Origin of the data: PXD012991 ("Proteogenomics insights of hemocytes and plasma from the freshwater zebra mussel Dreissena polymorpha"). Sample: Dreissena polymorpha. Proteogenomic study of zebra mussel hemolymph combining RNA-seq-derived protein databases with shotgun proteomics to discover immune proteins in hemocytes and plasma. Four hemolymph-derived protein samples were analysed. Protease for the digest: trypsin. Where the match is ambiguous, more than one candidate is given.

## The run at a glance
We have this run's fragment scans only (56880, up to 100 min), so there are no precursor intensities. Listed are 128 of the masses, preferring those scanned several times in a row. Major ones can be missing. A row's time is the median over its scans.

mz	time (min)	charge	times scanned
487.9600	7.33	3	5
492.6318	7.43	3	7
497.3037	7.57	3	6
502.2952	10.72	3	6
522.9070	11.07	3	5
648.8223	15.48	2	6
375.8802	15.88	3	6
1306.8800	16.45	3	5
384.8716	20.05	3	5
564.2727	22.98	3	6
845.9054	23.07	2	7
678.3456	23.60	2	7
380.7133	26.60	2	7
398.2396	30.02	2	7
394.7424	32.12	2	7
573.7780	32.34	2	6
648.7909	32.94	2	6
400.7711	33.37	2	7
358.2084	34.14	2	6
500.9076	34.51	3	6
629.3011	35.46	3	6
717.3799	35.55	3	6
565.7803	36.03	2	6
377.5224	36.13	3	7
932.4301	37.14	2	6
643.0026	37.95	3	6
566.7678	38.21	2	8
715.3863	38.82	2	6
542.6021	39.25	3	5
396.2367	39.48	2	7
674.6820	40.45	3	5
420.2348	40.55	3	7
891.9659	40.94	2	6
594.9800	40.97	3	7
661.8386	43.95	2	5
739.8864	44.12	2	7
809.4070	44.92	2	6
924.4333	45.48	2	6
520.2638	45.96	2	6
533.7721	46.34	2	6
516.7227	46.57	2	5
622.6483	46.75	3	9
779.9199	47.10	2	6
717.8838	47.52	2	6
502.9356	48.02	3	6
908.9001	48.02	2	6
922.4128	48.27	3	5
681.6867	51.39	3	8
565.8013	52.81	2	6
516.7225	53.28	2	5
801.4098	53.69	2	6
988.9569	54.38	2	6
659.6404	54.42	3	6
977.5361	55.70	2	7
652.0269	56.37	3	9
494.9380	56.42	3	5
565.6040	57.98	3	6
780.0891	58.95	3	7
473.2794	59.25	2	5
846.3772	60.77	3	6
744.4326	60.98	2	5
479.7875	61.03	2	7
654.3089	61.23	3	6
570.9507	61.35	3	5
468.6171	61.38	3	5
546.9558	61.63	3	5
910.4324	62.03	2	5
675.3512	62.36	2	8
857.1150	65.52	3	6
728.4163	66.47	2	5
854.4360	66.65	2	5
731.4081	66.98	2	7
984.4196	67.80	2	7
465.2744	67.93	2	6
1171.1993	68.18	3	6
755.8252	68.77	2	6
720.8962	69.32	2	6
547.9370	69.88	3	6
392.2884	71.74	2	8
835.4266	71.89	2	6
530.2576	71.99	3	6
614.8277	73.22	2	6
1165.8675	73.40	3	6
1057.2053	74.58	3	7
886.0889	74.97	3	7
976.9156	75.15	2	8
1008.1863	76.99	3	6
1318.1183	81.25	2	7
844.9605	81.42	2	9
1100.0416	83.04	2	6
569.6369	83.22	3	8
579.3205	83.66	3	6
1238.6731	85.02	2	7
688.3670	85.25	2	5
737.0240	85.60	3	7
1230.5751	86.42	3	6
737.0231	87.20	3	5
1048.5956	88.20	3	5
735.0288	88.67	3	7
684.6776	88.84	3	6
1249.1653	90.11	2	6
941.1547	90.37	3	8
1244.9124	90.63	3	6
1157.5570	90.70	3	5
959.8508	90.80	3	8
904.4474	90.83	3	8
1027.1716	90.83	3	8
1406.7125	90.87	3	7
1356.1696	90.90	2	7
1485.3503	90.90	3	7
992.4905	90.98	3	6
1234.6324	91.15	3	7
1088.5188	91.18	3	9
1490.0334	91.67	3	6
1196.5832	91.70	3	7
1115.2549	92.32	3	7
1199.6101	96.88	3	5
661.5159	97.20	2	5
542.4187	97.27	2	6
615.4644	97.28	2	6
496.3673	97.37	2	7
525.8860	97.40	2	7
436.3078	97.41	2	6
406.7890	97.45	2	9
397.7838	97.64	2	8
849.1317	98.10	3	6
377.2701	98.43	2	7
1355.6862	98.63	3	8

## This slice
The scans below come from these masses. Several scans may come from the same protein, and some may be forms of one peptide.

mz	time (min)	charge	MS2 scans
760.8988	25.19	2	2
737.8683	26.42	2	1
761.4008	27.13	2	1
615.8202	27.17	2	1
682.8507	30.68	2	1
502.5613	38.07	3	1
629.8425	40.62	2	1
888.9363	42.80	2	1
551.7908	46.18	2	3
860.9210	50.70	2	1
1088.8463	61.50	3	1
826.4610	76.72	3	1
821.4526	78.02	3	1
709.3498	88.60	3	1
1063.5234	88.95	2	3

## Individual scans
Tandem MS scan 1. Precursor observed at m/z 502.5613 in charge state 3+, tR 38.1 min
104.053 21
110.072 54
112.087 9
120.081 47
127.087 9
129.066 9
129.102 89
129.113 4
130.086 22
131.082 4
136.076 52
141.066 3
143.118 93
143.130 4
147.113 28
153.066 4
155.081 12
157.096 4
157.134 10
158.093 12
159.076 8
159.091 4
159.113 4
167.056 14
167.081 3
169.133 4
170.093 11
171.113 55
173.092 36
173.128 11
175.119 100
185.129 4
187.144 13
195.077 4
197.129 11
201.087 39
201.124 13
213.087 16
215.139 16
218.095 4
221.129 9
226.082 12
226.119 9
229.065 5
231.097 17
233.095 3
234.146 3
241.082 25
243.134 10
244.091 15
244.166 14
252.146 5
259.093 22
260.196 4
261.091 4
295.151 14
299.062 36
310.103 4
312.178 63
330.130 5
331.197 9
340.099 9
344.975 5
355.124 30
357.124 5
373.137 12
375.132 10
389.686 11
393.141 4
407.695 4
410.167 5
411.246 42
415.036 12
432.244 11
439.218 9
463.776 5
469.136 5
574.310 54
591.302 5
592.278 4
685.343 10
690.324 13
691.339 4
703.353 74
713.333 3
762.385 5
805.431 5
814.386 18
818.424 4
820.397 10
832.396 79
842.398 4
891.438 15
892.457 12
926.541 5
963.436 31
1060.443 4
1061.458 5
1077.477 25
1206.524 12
Matched peaks:
175.119: y1
143.118: a2
832.396: y6
703.353: y5
312.178: y2
171.113: b2
574.310: y4
110.072: imm. H
136.076: imm. Y
411.246: y3
201.087: int AE
173.092: int AE-CO
963.436: y7
355.124: int EEN-H2O
241.082: int EE-H2O
1077.477: y8
259.093: int EE
104.053: imm. M
814.386: y6-H2O
231.097: int EE-CO
244.091: int EN
295.151: y2-NH3
158.093: y1-NH3
226.082: int EN-H2O
1206.524: y9
373.137: int EEN
375.132: int ENM
685.343: y5-H2O
112.087: imm. R-NH3
357.124: int ENM-H2O
330.130: int AEE
129.113: imm. R
1060.443: y8-NH3
261.091: int ME
407.695: y6-H2O++
233.095: int ME-CO
Candidates, best first:
- VAEENMEEYVHR (high)
From: Uncharacterized protein (DPMN_088340, A0A9D4QX75)

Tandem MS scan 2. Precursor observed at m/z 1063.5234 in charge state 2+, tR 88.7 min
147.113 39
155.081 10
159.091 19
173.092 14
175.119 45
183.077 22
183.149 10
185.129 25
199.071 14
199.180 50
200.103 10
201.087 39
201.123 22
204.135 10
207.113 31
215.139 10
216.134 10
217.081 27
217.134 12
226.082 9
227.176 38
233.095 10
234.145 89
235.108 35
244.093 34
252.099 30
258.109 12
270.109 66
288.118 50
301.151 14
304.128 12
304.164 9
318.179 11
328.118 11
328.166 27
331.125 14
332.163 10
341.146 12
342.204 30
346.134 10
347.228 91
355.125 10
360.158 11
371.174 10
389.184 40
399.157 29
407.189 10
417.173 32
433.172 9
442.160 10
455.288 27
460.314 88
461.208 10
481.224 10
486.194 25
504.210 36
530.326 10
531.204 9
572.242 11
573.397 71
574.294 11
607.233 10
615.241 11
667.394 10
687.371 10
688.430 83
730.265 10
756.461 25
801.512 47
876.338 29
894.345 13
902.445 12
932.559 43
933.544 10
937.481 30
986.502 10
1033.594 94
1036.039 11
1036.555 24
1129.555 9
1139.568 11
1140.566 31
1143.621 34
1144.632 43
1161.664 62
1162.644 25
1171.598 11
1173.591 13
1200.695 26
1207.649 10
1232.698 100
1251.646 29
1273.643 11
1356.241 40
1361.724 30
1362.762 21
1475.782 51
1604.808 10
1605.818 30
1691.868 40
Matched peaks:
1232.698: y11
1033.594: y9
347.228: y3
234.145: y2
460.314: y4
688.430: y6
573.397: y5
270.109: b3-H2O
1161.664: y10
1475.782: y13
199.180: int IL-CO
288.118: b3
801.512: y7
1144.632: y10-NH3
932.559: y8
1691.868: y15
201.087: b2
147.113: y1
227.176: int IL
504.210: b5-H2O
235.108: int SF
1143.621: y10-H2O
244.093: int EN
417.173: b4-H2O
207.113: int SF-CO
1361.724: y12
342.204: int IDI
876.338: b8-H2O
217.081: int SE
455.288: int IDIL
201.123: int LS
183.077: b2-H2O
173.092: a2
301.151: int AQT
199.071: int SE-H2O
331.125: int SEN
894.345: b8
360.158: int MID
461.208: int TMID
1604.808: y14
233.095: int TM
216.134: y2-H2O
200.103: int AQ
226.082: int EN-H2O
Candidates, best first:
- EASFSENEAQTMIDILLSK (high)
From: Uncharacterized protein (DPMN_088340, A0A9D4QX75)

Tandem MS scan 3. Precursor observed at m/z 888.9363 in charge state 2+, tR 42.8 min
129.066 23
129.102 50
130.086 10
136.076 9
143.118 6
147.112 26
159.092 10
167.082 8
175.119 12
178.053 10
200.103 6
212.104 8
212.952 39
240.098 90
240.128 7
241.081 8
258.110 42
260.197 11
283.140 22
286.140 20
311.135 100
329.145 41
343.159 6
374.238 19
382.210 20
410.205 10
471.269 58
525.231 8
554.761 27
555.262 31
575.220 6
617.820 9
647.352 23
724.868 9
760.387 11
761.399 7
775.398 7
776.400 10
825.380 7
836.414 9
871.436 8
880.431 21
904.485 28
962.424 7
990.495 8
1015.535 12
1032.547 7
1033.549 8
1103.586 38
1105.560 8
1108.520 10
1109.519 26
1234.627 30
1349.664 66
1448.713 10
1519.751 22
Matched peaks:
311.135: b3-H2O
240.098: b2-H2O
1349.664: y11
129.102: y1-H2O
258.110: b2
329.145: b3
1103.586: y9
1234.627: y10
904.485: y7
147.112: y1
647.352: y5
1519.751: y13
880.431: precursor-NH3++
286.140: int AVD
374.238: y3
1015.535: y8-NH3
760.387: y13++
260.197: y2
410.205: b4-H2O
1448.713: y12
776.400: y6
130.086: y1-NH3
724.868: y12++
617.820: y10++
525.231: b5-H2O
1033.549: y8 isotope
241.081: b2-NH3
1032.547: y8
200.103: int QA
Candidates, best first:
- EQAVDMAQKEC(pam)VNLK (medium)
From: Uncharacterized protein (DPMN_088340, A0A9D4QX75), if the peptide is right

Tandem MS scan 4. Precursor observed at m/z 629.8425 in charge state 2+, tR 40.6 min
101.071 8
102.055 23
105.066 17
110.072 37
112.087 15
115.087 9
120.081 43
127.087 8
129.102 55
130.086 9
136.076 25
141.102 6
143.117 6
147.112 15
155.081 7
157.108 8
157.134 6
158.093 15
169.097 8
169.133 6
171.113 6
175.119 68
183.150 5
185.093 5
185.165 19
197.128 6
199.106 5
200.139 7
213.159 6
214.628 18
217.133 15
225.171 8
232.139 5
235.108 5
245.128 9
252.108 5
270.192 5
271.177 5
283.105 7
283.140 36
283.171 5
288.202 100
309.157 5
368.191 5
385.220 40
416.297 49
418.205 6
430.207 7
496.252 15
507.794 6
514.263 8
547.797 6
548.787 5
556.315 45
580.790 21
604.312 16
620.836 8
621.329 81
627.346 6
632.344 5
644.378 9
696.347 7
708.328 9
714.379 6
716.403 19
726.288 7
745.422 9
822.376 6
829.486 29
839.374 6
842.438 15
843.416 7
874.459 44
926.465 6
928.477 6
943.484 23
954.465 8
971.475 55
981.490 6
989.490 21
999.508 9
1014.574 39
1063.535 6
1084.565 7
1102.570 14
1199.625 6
Matched peaks:
288.202: y2
621.329: precursor-NH3++
175.119: y1
971.475: b8
874.459: y7
385.220: b3
943.484: a8
102.055: imm. E
989.490: y8
112.087: imm. R-NH3
496.252: b4-H2O
842.438: b7
158.093: y1-NH3
1102.570: y9
745.422: y6
620.836: precursor-H2O++
157.108: y1-H2O
101.071: imm. Q
514.263: b4
1084.565: b9
714.379: b6
627.346: b5
271.177: y2-NH3
368.191: b3-NH3
270.192: b2
Candidates, best first:
- RIDELSQELR (high)
From: Uncharacterized protein (DPMN_088340, A0A9D4QX75)
Probably co-isolated: FPGQLNADLRK/2 at m/z 629.85, with y1 147.112, b2 245.128, y3 416.297, b4 430.207, y6 716.403, y7 829.486, y9 1014.574

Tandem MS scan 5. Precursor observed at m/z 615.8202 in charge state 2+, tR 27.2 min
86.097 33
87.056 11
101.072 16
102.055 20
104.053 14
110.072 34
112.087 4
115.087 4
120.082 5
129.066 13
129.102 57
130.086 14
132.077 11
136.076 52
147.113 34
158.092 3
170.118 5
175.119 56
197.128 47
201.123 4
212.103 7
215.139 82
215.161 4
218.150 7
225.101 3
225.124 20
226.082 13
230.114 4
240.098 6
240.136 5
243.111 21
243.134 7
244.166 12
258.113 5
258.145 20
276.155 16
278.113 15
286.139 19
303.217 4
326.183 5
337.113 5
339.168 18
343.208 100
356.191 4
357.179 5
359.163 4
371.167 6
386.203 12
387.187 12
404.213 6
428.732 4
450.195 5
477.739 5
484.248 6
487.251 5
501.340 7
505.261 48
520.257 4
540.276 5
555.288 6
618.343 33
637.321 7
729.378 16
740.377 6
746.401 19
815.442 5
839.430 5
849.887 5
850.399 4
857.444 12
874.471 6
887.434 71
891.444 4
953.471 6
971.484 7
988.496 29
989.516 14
Matched peaks:
215.139: a2
129.102: y1-H2O
505.261: y4
147.113: y1
86.097: imm. L/I
618.343: y5
988.496: y8
258.145: y2-H2O
102.055: a1
225.124: b2-H2O
746.401: y6
339.168: b3-H2O
276.155: y2
101.072: imm. Q
729.378: y6-NH3
130.086: y1-NH3
386.203: y3-H2O
857.444: y7-NH3
387.187: y3-NH3
87.056: imm. N
243.134: b2
971.484: y8-NH3
874.471: y7
404.213: y3
371.167: int NQQ
484.248: int INQQ
357.179: b3
487.251: y4-H2O
428.732: y7-H2O++
356.191: int INQ
Candidates, best first:
- EINQQLTQEK (high)
From: Uncharacterized protein (DPMN_088340, A0A9D4QX75)

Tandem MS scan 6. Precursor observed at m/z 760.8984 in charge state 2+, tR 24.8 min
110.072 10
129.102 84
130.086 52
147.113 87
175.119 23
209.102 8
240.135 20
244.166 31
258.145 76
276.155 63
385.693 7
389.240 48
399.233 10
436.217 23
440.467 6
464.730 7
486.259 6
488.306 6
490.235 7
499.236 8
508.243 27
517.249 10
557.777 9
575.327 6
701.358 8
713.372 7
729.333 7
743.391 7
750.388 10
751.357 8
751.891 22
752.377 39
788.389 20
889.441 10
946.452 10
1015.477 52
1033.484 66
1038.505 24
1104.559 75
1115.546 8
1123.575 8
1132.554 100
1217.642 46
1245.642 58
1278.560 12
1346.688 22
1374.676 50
Matched peaks:
1132.554: b11
147.113: y1
129.102: y1-H2O
258.145: y2-H2O
1104.559: y11-H2O
1033.484: b10
276.155: y2
1245.642: b12
1015.477: b10-H2O
130.086: y1-NH3
1374.676: b13
389.240: y3
1217.642: a12
752.377: precursor-NH3++
508.243: b10-H2O++
436.217: b8-H2O++
1346.688: y13-H2O
751.891: precursor-H2O++
788.389: b7
399.233: b3
946.452: b9
517.249: b10++
889.441: b8
557.777: b11-H2O++
701.358: b6
1115.546: b11-NH3
464.730: b9-H2O++
385.693: b7-H2O++
486.259: b4
488.306: y4
Candidates, best first:
- RLESQSSTGSVLEK (high)
From: Uncharacterized protein (DPMN_088340, A0A9D4QX75)

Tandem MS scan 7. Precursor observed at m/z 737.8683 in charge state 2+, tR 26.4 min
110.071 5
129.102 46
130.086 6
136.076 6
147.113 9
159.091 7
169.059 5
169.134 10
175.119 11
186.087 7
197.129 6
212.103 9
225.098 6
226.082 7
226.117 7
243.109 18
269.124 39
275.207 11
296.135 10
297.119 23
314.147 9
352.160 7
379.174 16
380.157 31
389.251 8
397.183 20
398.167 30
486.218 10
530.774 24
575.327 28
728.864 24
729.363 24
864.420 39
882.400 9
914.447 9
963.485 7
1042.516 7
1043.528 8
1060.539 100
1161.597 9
Matched peaks: -
Candidates, best first: none found

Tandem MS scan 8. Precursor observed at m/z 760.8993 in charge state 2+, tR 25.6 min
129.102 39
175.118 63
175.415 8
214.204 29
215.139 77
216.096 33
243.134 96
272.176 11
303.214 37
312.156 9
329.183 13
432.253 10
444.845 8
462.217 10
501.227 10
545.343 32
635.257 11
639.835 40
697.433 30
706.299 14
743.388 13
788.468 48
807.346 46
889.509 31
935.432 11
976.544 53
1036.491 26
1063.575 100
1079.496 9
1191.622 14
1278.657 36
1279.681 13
Matched peaks:
1063.575: y10
243.134: b2
215.139: a2
175.118: y1
976.544: y9
788.468: y7
639.835: y12++
303.214: y2
1278.657: y12
216.096: int SQ
545.343: y4
889.509: y8
1191.622: y11
432.253: y3
312.156: b3-H2O
Candidates, best first:
- LESQSSTGSVLEKR (high)
From: Uncharacterized protein (DPMN_088340, A0A9D4QX75)

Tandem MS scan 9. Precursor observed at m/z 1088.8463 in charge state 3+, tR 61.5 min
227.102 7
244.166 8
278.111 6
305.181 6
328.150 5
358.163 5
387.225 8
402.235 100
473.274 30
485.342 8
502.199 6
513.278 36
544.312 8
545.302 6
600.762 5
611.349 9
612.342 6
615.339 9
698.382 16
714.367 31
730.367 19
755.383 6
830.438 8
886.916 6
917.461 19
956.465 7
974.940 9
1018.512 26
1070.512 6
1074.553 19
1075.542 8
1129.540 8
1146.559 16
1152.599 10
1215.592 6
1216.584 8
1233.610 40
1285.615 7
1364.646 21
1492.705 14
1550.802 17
Matched peaks:
402.235: y4
1233.610: y13
473.274: y5
1018.512: y11
1364.646: y14
917.461: y10
730.367: b6
1146.559: y12
1492.705: y15
1152.599: b10
615.339: y7
544.312: y6
830.438: y9
1216.584: y13-NH3
1129.540: y12-NH3
956.465: b8
227.102: int EP
1215.592: y13-H2O
755.383: b13++
305.181: y3
358.163: int VEE
Candidates, best first:
- SKKQEEPEPVVEEMMQMSQTSSQAAAPSAK as its M+1 isotope (high)
From: Uncharacterized protein (DPMN_088340, A0A9D4QX75)

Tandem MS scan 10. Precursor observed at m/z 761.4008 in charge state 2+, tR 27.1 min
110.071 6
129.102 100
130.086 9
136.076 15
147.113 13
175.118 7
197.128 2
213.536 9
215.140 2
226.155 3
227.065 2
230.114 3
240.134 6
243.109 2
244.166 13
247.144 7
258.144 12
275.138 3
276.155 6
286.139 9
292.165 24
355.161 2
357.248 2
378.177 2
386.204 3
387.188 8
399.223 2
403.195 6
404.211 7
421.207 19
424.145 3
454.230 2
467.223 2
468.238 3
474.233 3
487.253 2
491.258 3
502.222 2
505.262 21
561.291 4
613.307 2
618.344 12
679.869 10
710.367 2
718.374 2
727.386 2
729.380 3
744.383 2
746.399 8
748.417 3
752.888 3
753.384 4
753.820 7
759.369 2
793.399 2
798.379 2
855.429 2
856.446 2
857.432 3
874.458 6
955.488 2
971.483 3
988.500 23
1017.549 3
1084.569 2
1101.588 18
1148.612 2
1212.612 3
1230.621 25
Against scan 5, this peptide measures about 291.16 Da heavier. Recurring here: scan 5's y1, y2, y3, y4, y5, y6, y7 and y8.
Matched peaks:
129.102: y1-H2O
1230.621: y10
292.165: b2
988.500: y8
505.262: y4
421.207: b3
1101.588: y9
136.076: imm. Y
147.113: y1
258.144: y2-H2O
618.344: y5
679.869: y11++
130.086: y1-NH3
746.399: y6
387.188: y3-NH3
404.211: y3
403.195: b3-H2O
276.155: y2
874.458: y7
753.384: precursor-NH3++ isotope
729.380: y6-NH3
857.432: y7-NH3
275.138: b2-NH3
1212.612: y10-H2O
971.483: y8-NH3
1017.549: b8
386.204: y3-H2O
752.888: precursor-NH3++
230.114: int TQ
215.140: int LT
1084.569: y9-NH3
243.109: int NQ
856.446: y7-H2O
759.369: b6-NH3
487.253: y4-H2O
197.128: int LT-H2O
Candidates, best first:
- YKEINQQLTQEK (high)
From: Uncharacterized protein (DPMN_088340, A0A9D4QX75)

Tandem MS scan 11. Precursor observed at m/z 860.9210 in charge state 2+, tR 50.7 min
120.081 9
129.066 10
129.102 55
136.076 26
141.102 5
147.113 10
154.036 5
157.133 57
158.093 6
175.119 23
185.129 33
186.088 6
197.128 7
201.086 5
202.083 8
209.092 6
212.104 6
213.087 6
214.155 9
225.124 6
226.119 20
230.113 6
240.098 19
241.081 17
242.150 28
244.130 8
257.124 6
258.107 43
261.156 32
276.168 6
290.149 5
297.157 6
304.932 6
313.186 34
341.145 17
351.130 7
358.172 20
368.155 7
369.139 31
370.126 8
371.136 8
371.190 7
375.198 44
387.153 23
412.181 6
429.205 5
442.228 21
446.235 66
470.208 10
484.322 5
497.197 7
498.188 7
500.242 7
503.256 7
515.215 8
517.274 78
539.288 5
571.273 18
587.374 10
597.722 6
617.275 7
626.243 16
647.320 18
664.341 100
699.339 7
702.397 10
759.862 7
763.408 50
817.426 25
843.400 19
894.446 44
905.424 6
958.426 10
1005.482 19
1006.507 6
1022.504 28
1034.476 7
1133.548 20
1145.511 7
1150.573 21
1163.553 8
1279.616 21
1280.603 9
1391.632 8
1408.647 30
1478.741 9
Matched peaks:
664.341: y6
517.274: y5
446.235: y4
157.133: a2
129.102: y1-H2O
763.408: y7
375.198: y3
894.446: y8
258.107: int QE
313.186: b3
185.129: b2
261.156: y2
369.139: int QEE-H2O
1408.647: y12
1022.504: y9
242.150: int LQ
387.153: int QEE
442.228: b4
1150.573: y10
1279.616: y11
358.172: y3-NH3
1133.548: y10-NH3
1005.482: y9-NH3
240.098: int QE-H2O
647.320: y6-NH3
571.273: b5
147.113: y1
958.426: b8
214.155: int LQ-CO
120.081: imm. F
244.130: y2-NH3
1391.632: y12-NH3
699.339: b6
759.862: y13-H2O++
371.190: int LQE
500.242: y5-NH3
186.088: int AN
257.124: int QQ
230.113: int QE-CO
158.093: int AN-CO
429.205: y4-NH3
290.149: int FAA
Candidates, best first:
- ALQEEQQMVFAANNK (high)
From: Uncharacterized protein (DPMN_088340, A0A9D4QX75)

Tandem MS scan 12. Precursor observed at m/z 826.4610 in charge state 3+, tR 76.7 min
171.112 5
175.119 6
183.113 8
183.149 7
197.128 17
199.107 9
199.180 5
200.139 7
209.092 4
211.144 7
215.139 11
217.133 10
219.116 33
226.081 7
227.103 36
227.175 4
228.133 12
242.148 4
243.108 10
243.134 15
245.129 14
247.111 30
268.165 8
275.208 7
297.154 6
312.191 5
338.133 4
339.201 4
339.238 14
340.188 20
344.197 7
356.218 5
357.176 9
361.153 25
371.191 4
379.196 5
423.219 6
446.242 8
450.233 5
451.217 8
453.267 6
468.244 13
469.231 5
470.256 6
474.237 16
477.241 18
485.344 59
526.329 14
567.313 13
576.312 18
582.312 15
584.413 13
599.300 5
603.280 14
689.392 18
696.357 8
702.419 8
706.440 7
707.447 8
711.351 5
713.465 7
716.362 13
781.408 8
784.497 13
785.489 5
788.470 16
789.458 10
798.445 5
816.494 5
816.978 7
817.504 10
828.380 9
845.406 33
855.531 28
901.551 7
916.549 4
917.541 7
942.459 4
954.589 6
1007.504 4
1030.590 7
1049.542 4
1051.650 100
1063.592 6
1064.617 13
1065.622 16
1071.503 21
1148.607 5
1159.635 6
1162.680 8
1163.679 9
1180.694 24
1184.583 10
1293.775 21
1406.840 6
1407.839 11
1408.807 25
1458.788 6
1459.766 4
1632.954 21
Matched peaks:
1051.650: y10
485.344: y4
227.103: int EP
845.406: b7
219.116: a2
247.111: b2
855.531: y8
361.153: b3
1180.694: y11
1293.775: y12
1071.503: b9
1632.954: y15
340.188: int LEP
197.128: int PV
474.237: b4
243.134: int IE
582.312: int PEIIE
603.280: b5
526.329: y10++
339.238: int PLK
567.313: int PVAAEV
784.497: y7
468.244: int PVAAE
716.362: b6
584.413: y5
228.133: int NI
215.139: int IE-CO
1184.583: b10
1163.679: y11-H2O isotope
357.176: int NIE
199.107: int EP-CO
828.380: b7-NH3
268.165: int PVA
446.242: a4
781.408: b7-CH4SO
183.113: b2-CH4SO
1162.680: y11-H2O
816.978: y15++
275.208: y2
200.139: int NI-CO
211.144: int PL
183.149: int PL-CO
954.589: y9
453.267: int PEII
297.154: b3-CH4SO
469.231: int ELEP
199.180: int II-CO
171.112: int VA
356.218: int IEL
242.148: int VAA
371.191: int VAAE
227.175: int II
942.459: b8
209.092: int EP-H2O
1459.766: b13-CH4SO
1007.504: b9-CH4SO
339.201: int PVAA
Candidates, best first:
- M(ox)VNIELEPEIIEPVAAEVPLKK (high)
From: Uncharacterized protein (DPMN_088340, A0A9D4QX75)
Probably co-isolated: VM(ox)EDGDLKIGEIQEIVLVGGSTR/3 at m/z 825.43, with y1 175.119, y5 477.241, y6 576.312, y7 689.392, y9 901.551, y10 1030.590

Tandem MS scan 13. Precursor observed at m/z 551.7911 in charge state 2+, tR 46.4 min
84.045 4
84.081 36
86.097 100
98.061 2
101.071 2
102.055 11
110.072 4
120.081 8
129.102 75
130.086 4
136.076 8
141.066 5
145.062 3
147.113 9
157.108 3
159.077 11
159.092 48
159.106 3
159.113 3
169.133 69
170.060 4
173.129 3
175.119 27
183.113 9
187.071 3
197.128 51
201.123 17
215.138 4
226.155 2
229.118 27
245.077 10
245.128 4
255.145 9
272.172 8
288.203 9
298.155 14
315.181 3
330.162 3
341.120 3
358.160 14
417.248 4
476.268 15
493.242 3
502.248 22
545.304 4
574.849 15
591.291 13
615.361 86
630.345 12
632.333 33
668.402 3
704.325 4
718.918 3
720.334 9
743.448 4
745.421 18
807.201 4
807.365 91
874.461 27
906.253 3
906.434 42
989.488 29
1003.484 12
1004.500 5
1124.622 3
Against scan 4, this peptide measures about 156.10 Da lighter. Recurring here: that scan's y1, y2, y6, y7 and y8. Moved by the same mass: scan 4's b3 to 229.118 (b2 here), b4 to 358.160 (b3 here).
Matched peaks:
86.097: imm. L/I
632.333: y5
989.488: y8
229.118: b2
874.461: y7
175.119: y1
745.421: y6
201.123: a2
358.160: b3
102.055: imm. E
288.203: y2
417.248: y3
84.045: imm. E-H2O
545.304: y4
330.162: a3
157.108: y1-H2O
101.071: imm. Q
Candidates, best first:
- IDELSQELR (high)
From: Uncharacterized protein (DPMN_088340, A0A9D4QX75)

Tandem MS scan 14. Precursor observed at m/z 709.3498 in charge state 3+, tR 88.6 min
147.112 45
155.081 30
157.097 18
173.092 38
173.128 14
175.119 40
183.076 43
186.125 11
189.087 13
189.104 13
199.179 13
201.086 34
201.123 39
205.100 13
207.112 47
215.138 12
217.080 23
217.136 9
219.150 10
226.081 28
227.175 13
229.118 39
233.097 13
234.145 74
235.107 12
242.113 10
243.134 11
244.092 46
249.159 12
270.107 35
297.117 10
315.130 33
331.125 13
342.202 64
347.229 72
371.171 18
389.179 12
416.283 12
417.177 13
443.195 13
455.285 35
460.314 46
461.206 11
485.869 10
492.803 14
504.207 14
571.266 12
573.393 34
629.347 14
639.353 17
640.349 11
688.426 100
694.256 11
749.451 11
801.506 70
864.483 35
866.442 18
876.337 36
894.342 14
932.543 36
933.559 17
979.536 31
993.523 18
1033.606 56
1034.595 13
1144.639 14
Same neutral mass as scan 2, at another charge and at about the same time. The peaks in common include that scan's y2, y3, y4, y5, y6, y7, y8 and y9.
Matched peaks:
688.426: y6
234.145: y2
347.229: y3
801.506: y7
342.202: int IDI
1033.606: y9
207.112: int SF-CO
460.314: y4
244.092: int EN
147.112: y1
183.076: b2-H2O
229.118: int ID
201.123: int LS
173.092: a2
876.337: b8-H2O
932.543: y8
270.107: b3-H2O
455.285: int IDIL
201.086: b2
573.393: y5
315.130: int NEA
226.081: int EN-H2O
217.080: int SE
504.207: b5-H2O
894.342: b8
173.128: int LS-CO
1144.639: y10-NH3
331.125: int SEN
417.177: b4-H2O
189.087: int SE-CO
205.100: int TM-CO
227.175: int IL
199.179: int IL-CO
233.097: int TM
235.107: int SF
461.206: int TMID
297.117: int NEA-H2O
Candidates, best first:
- EASFSENEAQTMIDILLSK (high)
From: Uncharacterized protein (DPMN_088340, A0A9D4QX75)

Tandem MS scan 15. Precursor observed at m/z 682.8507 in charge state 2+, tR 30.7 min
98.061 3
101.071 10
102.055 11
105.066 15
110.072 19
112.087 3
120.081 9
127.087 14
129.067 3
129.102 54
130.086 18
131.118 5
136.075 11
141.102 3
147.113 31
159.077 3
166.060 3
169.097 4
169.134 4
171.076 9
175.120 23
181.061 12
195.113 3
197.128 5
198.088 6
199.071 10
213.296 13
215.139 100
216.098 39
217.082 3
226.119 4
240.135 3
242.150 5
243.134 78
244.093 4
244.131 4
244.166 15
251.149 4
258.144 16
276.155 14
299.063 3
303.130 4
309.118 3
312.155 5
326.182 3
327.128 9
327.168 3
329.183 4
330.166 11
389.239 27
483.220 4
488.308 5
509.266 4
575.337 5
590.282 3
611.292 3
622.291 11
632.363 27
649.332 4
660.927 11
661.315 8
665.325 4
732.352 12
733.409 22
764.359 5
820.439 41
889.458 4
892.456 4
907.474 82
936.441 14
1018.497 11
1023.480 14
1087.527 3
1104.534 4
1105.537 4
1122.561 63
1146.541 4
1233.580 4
Relative to scan 6, this peptide measures about 156.10 Da lighter. The peaks in common include that scan's y1, y2, y3 and y4. Shifted by that mass: scan 6's b3 to 243.134 (b2 here), b4 to 330.166 (b3 here).
Matched peaks:
215.139: a2
907.474: y9
243.134: b2
1122.561: y11
129.102: y1-H2O
820.439: y8
216.098: int SQ
147.113: y1
632.363: y6
389.239: y3
733.409: y7
130.086: y1-NH3
258.144: y2-H2O
276.155: y2
102.055: imm. E
1018.497: y10-NH3
330.166: b3
101.071: imm. Q
199.071: int ES-H2O
198.088: int SQ-H2O
488.308: y4
312.155: b3-H2O
575.337: y5
303.130: int SQS
226.119: int GSV-H2O
1105.537: y11-NH3
889.458: y9-H2O
509.266: y10-H2O++
244.131: int GSV
159.077: int TG
217.082: int ES
Candidates, best first:
- LESQSSTGSVLEK (high)
From: Uncharacterized protein (DPMN_088340, A0A9D4QX75)

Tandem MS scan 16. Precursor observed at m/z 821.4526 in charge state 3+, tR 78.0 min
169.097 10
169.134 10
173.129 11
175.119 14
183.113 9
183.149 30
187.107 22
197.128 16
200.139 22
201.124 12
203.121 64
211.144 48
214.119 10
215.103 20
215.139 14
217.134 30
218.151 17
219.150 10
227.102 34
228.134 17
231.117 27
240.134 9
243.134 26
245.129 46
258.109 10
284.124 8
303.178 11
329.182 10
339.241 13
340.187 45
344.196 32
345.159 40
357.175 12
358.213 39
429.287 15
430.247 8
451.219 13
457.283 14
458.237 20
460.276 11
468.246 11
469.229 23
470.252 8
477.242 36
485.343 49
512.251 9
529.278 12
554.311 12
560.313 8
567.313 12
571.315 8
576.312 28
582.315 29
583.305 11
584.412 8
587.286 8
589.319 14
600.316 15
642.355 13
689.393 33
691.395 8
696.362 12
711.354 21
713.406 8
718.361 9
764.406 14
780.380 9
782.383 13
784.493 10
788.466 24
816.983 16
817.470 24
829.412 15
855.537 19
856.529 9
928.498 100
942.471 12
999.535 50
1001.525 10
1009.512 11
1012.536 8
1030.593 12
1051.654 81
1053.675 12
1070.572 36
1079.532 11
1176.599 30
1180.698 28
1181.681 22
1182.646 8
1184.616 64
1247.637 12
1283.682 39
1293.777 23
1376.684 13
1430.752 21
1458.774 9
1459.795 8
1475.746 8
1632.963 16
Matched peaks:
1051.654: y10
203.121: a2
485.343: y4
340.187: int LEP
345.159: b3
582.315: int PEIIE
1180.698: y11
231.117: b2
469.229: int ELEP
1293.777: y12
458.237: b4
855.537: y8
1632.963: y15
816.983: y15++
829.412: b7
339.241: int PLK
357.175: int NIE
567.313: int PVAAEV
468.246: int PVAAE
784.493: y7
587.286: b5
430.247: a4
584.412: y5
Candidates, best first:
- MVNIELEPEIIEPVAAEVPLKK as its M+1 isotope (fairly high)
From: Uncharacterized protein (DPMN_088340, A0A9D4QX75)

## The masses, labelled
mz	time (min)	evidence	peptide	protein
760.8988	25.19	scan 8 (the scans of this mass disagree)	LESQSSTGSVLEKR	Uncharacterized protein (A0A9D4QX75)
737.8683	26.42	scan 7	no label	-
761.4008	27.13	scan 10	YKEINQQLTQEK	Uncharacterized protein (A0A9D4QX75)
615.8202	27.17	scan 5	EINQQLTQEK	Uncharacterized protein (A0A9D4QX75)
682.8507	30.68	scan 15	LESQSSTGSVLEK	Uncharacterized protein (A0A9D4QX75)
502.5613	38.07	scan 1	VAEENMEEYVHR	Uncharacterized protein (A0A9D4QX75)
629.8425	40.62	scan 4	RIDELSQELR	Uncharacterized protein (A0A9D4QX75)
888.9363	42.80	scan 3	EQAVDMAQKEC(pam)VNLK (uncertain)	Uncharacterized protein (A0A9D4QX75), if the peptide is right
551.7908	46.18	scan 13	IDELSQELR	Uncharacterized protein (A0A9D4QX75)
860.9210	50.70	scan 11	ALQEEQQMVFAANNK	Uncharacterized protein (A0A9D4QX75)
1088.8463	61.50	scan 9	SKKQEEPEPVVEEMMQMSQTSSQAAAPSAK as its M+1 isotope	Uncharacterized protein (A0A9D4QX75)
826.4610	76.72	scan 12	M(ox)VNIELEPEIIEPVAAEVPLKK	Uncharacterized protein (A0A9D4QX75)
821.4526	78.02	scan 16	MVNIELEPEIIEPVAAEVPLKK as its M+1 isotope	Uncharacterized protein (A0A9D4QX75)
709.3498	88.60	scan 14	EASFSENEAQTMIDILLSK	Uncharacterized protein (A0A9D4QX75)
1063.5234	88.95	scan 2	EASFSENEAQTMIDILLSK	Uncharacterized protein (A0A9D4QX75)

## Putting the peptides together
- Scans 1, 2, 4, 5, 6, 8, 9, 10, 11, 12, 13, 14, 15 and 16: 12 peptides of Uncharacterized protein (DPMN_088340, A0A9D4QX75). These scans cover residues 72-93, 115-126, 151-180, 194-212, 246-272 and 402-425 of its 955 residues. Scan 3 may belong here too.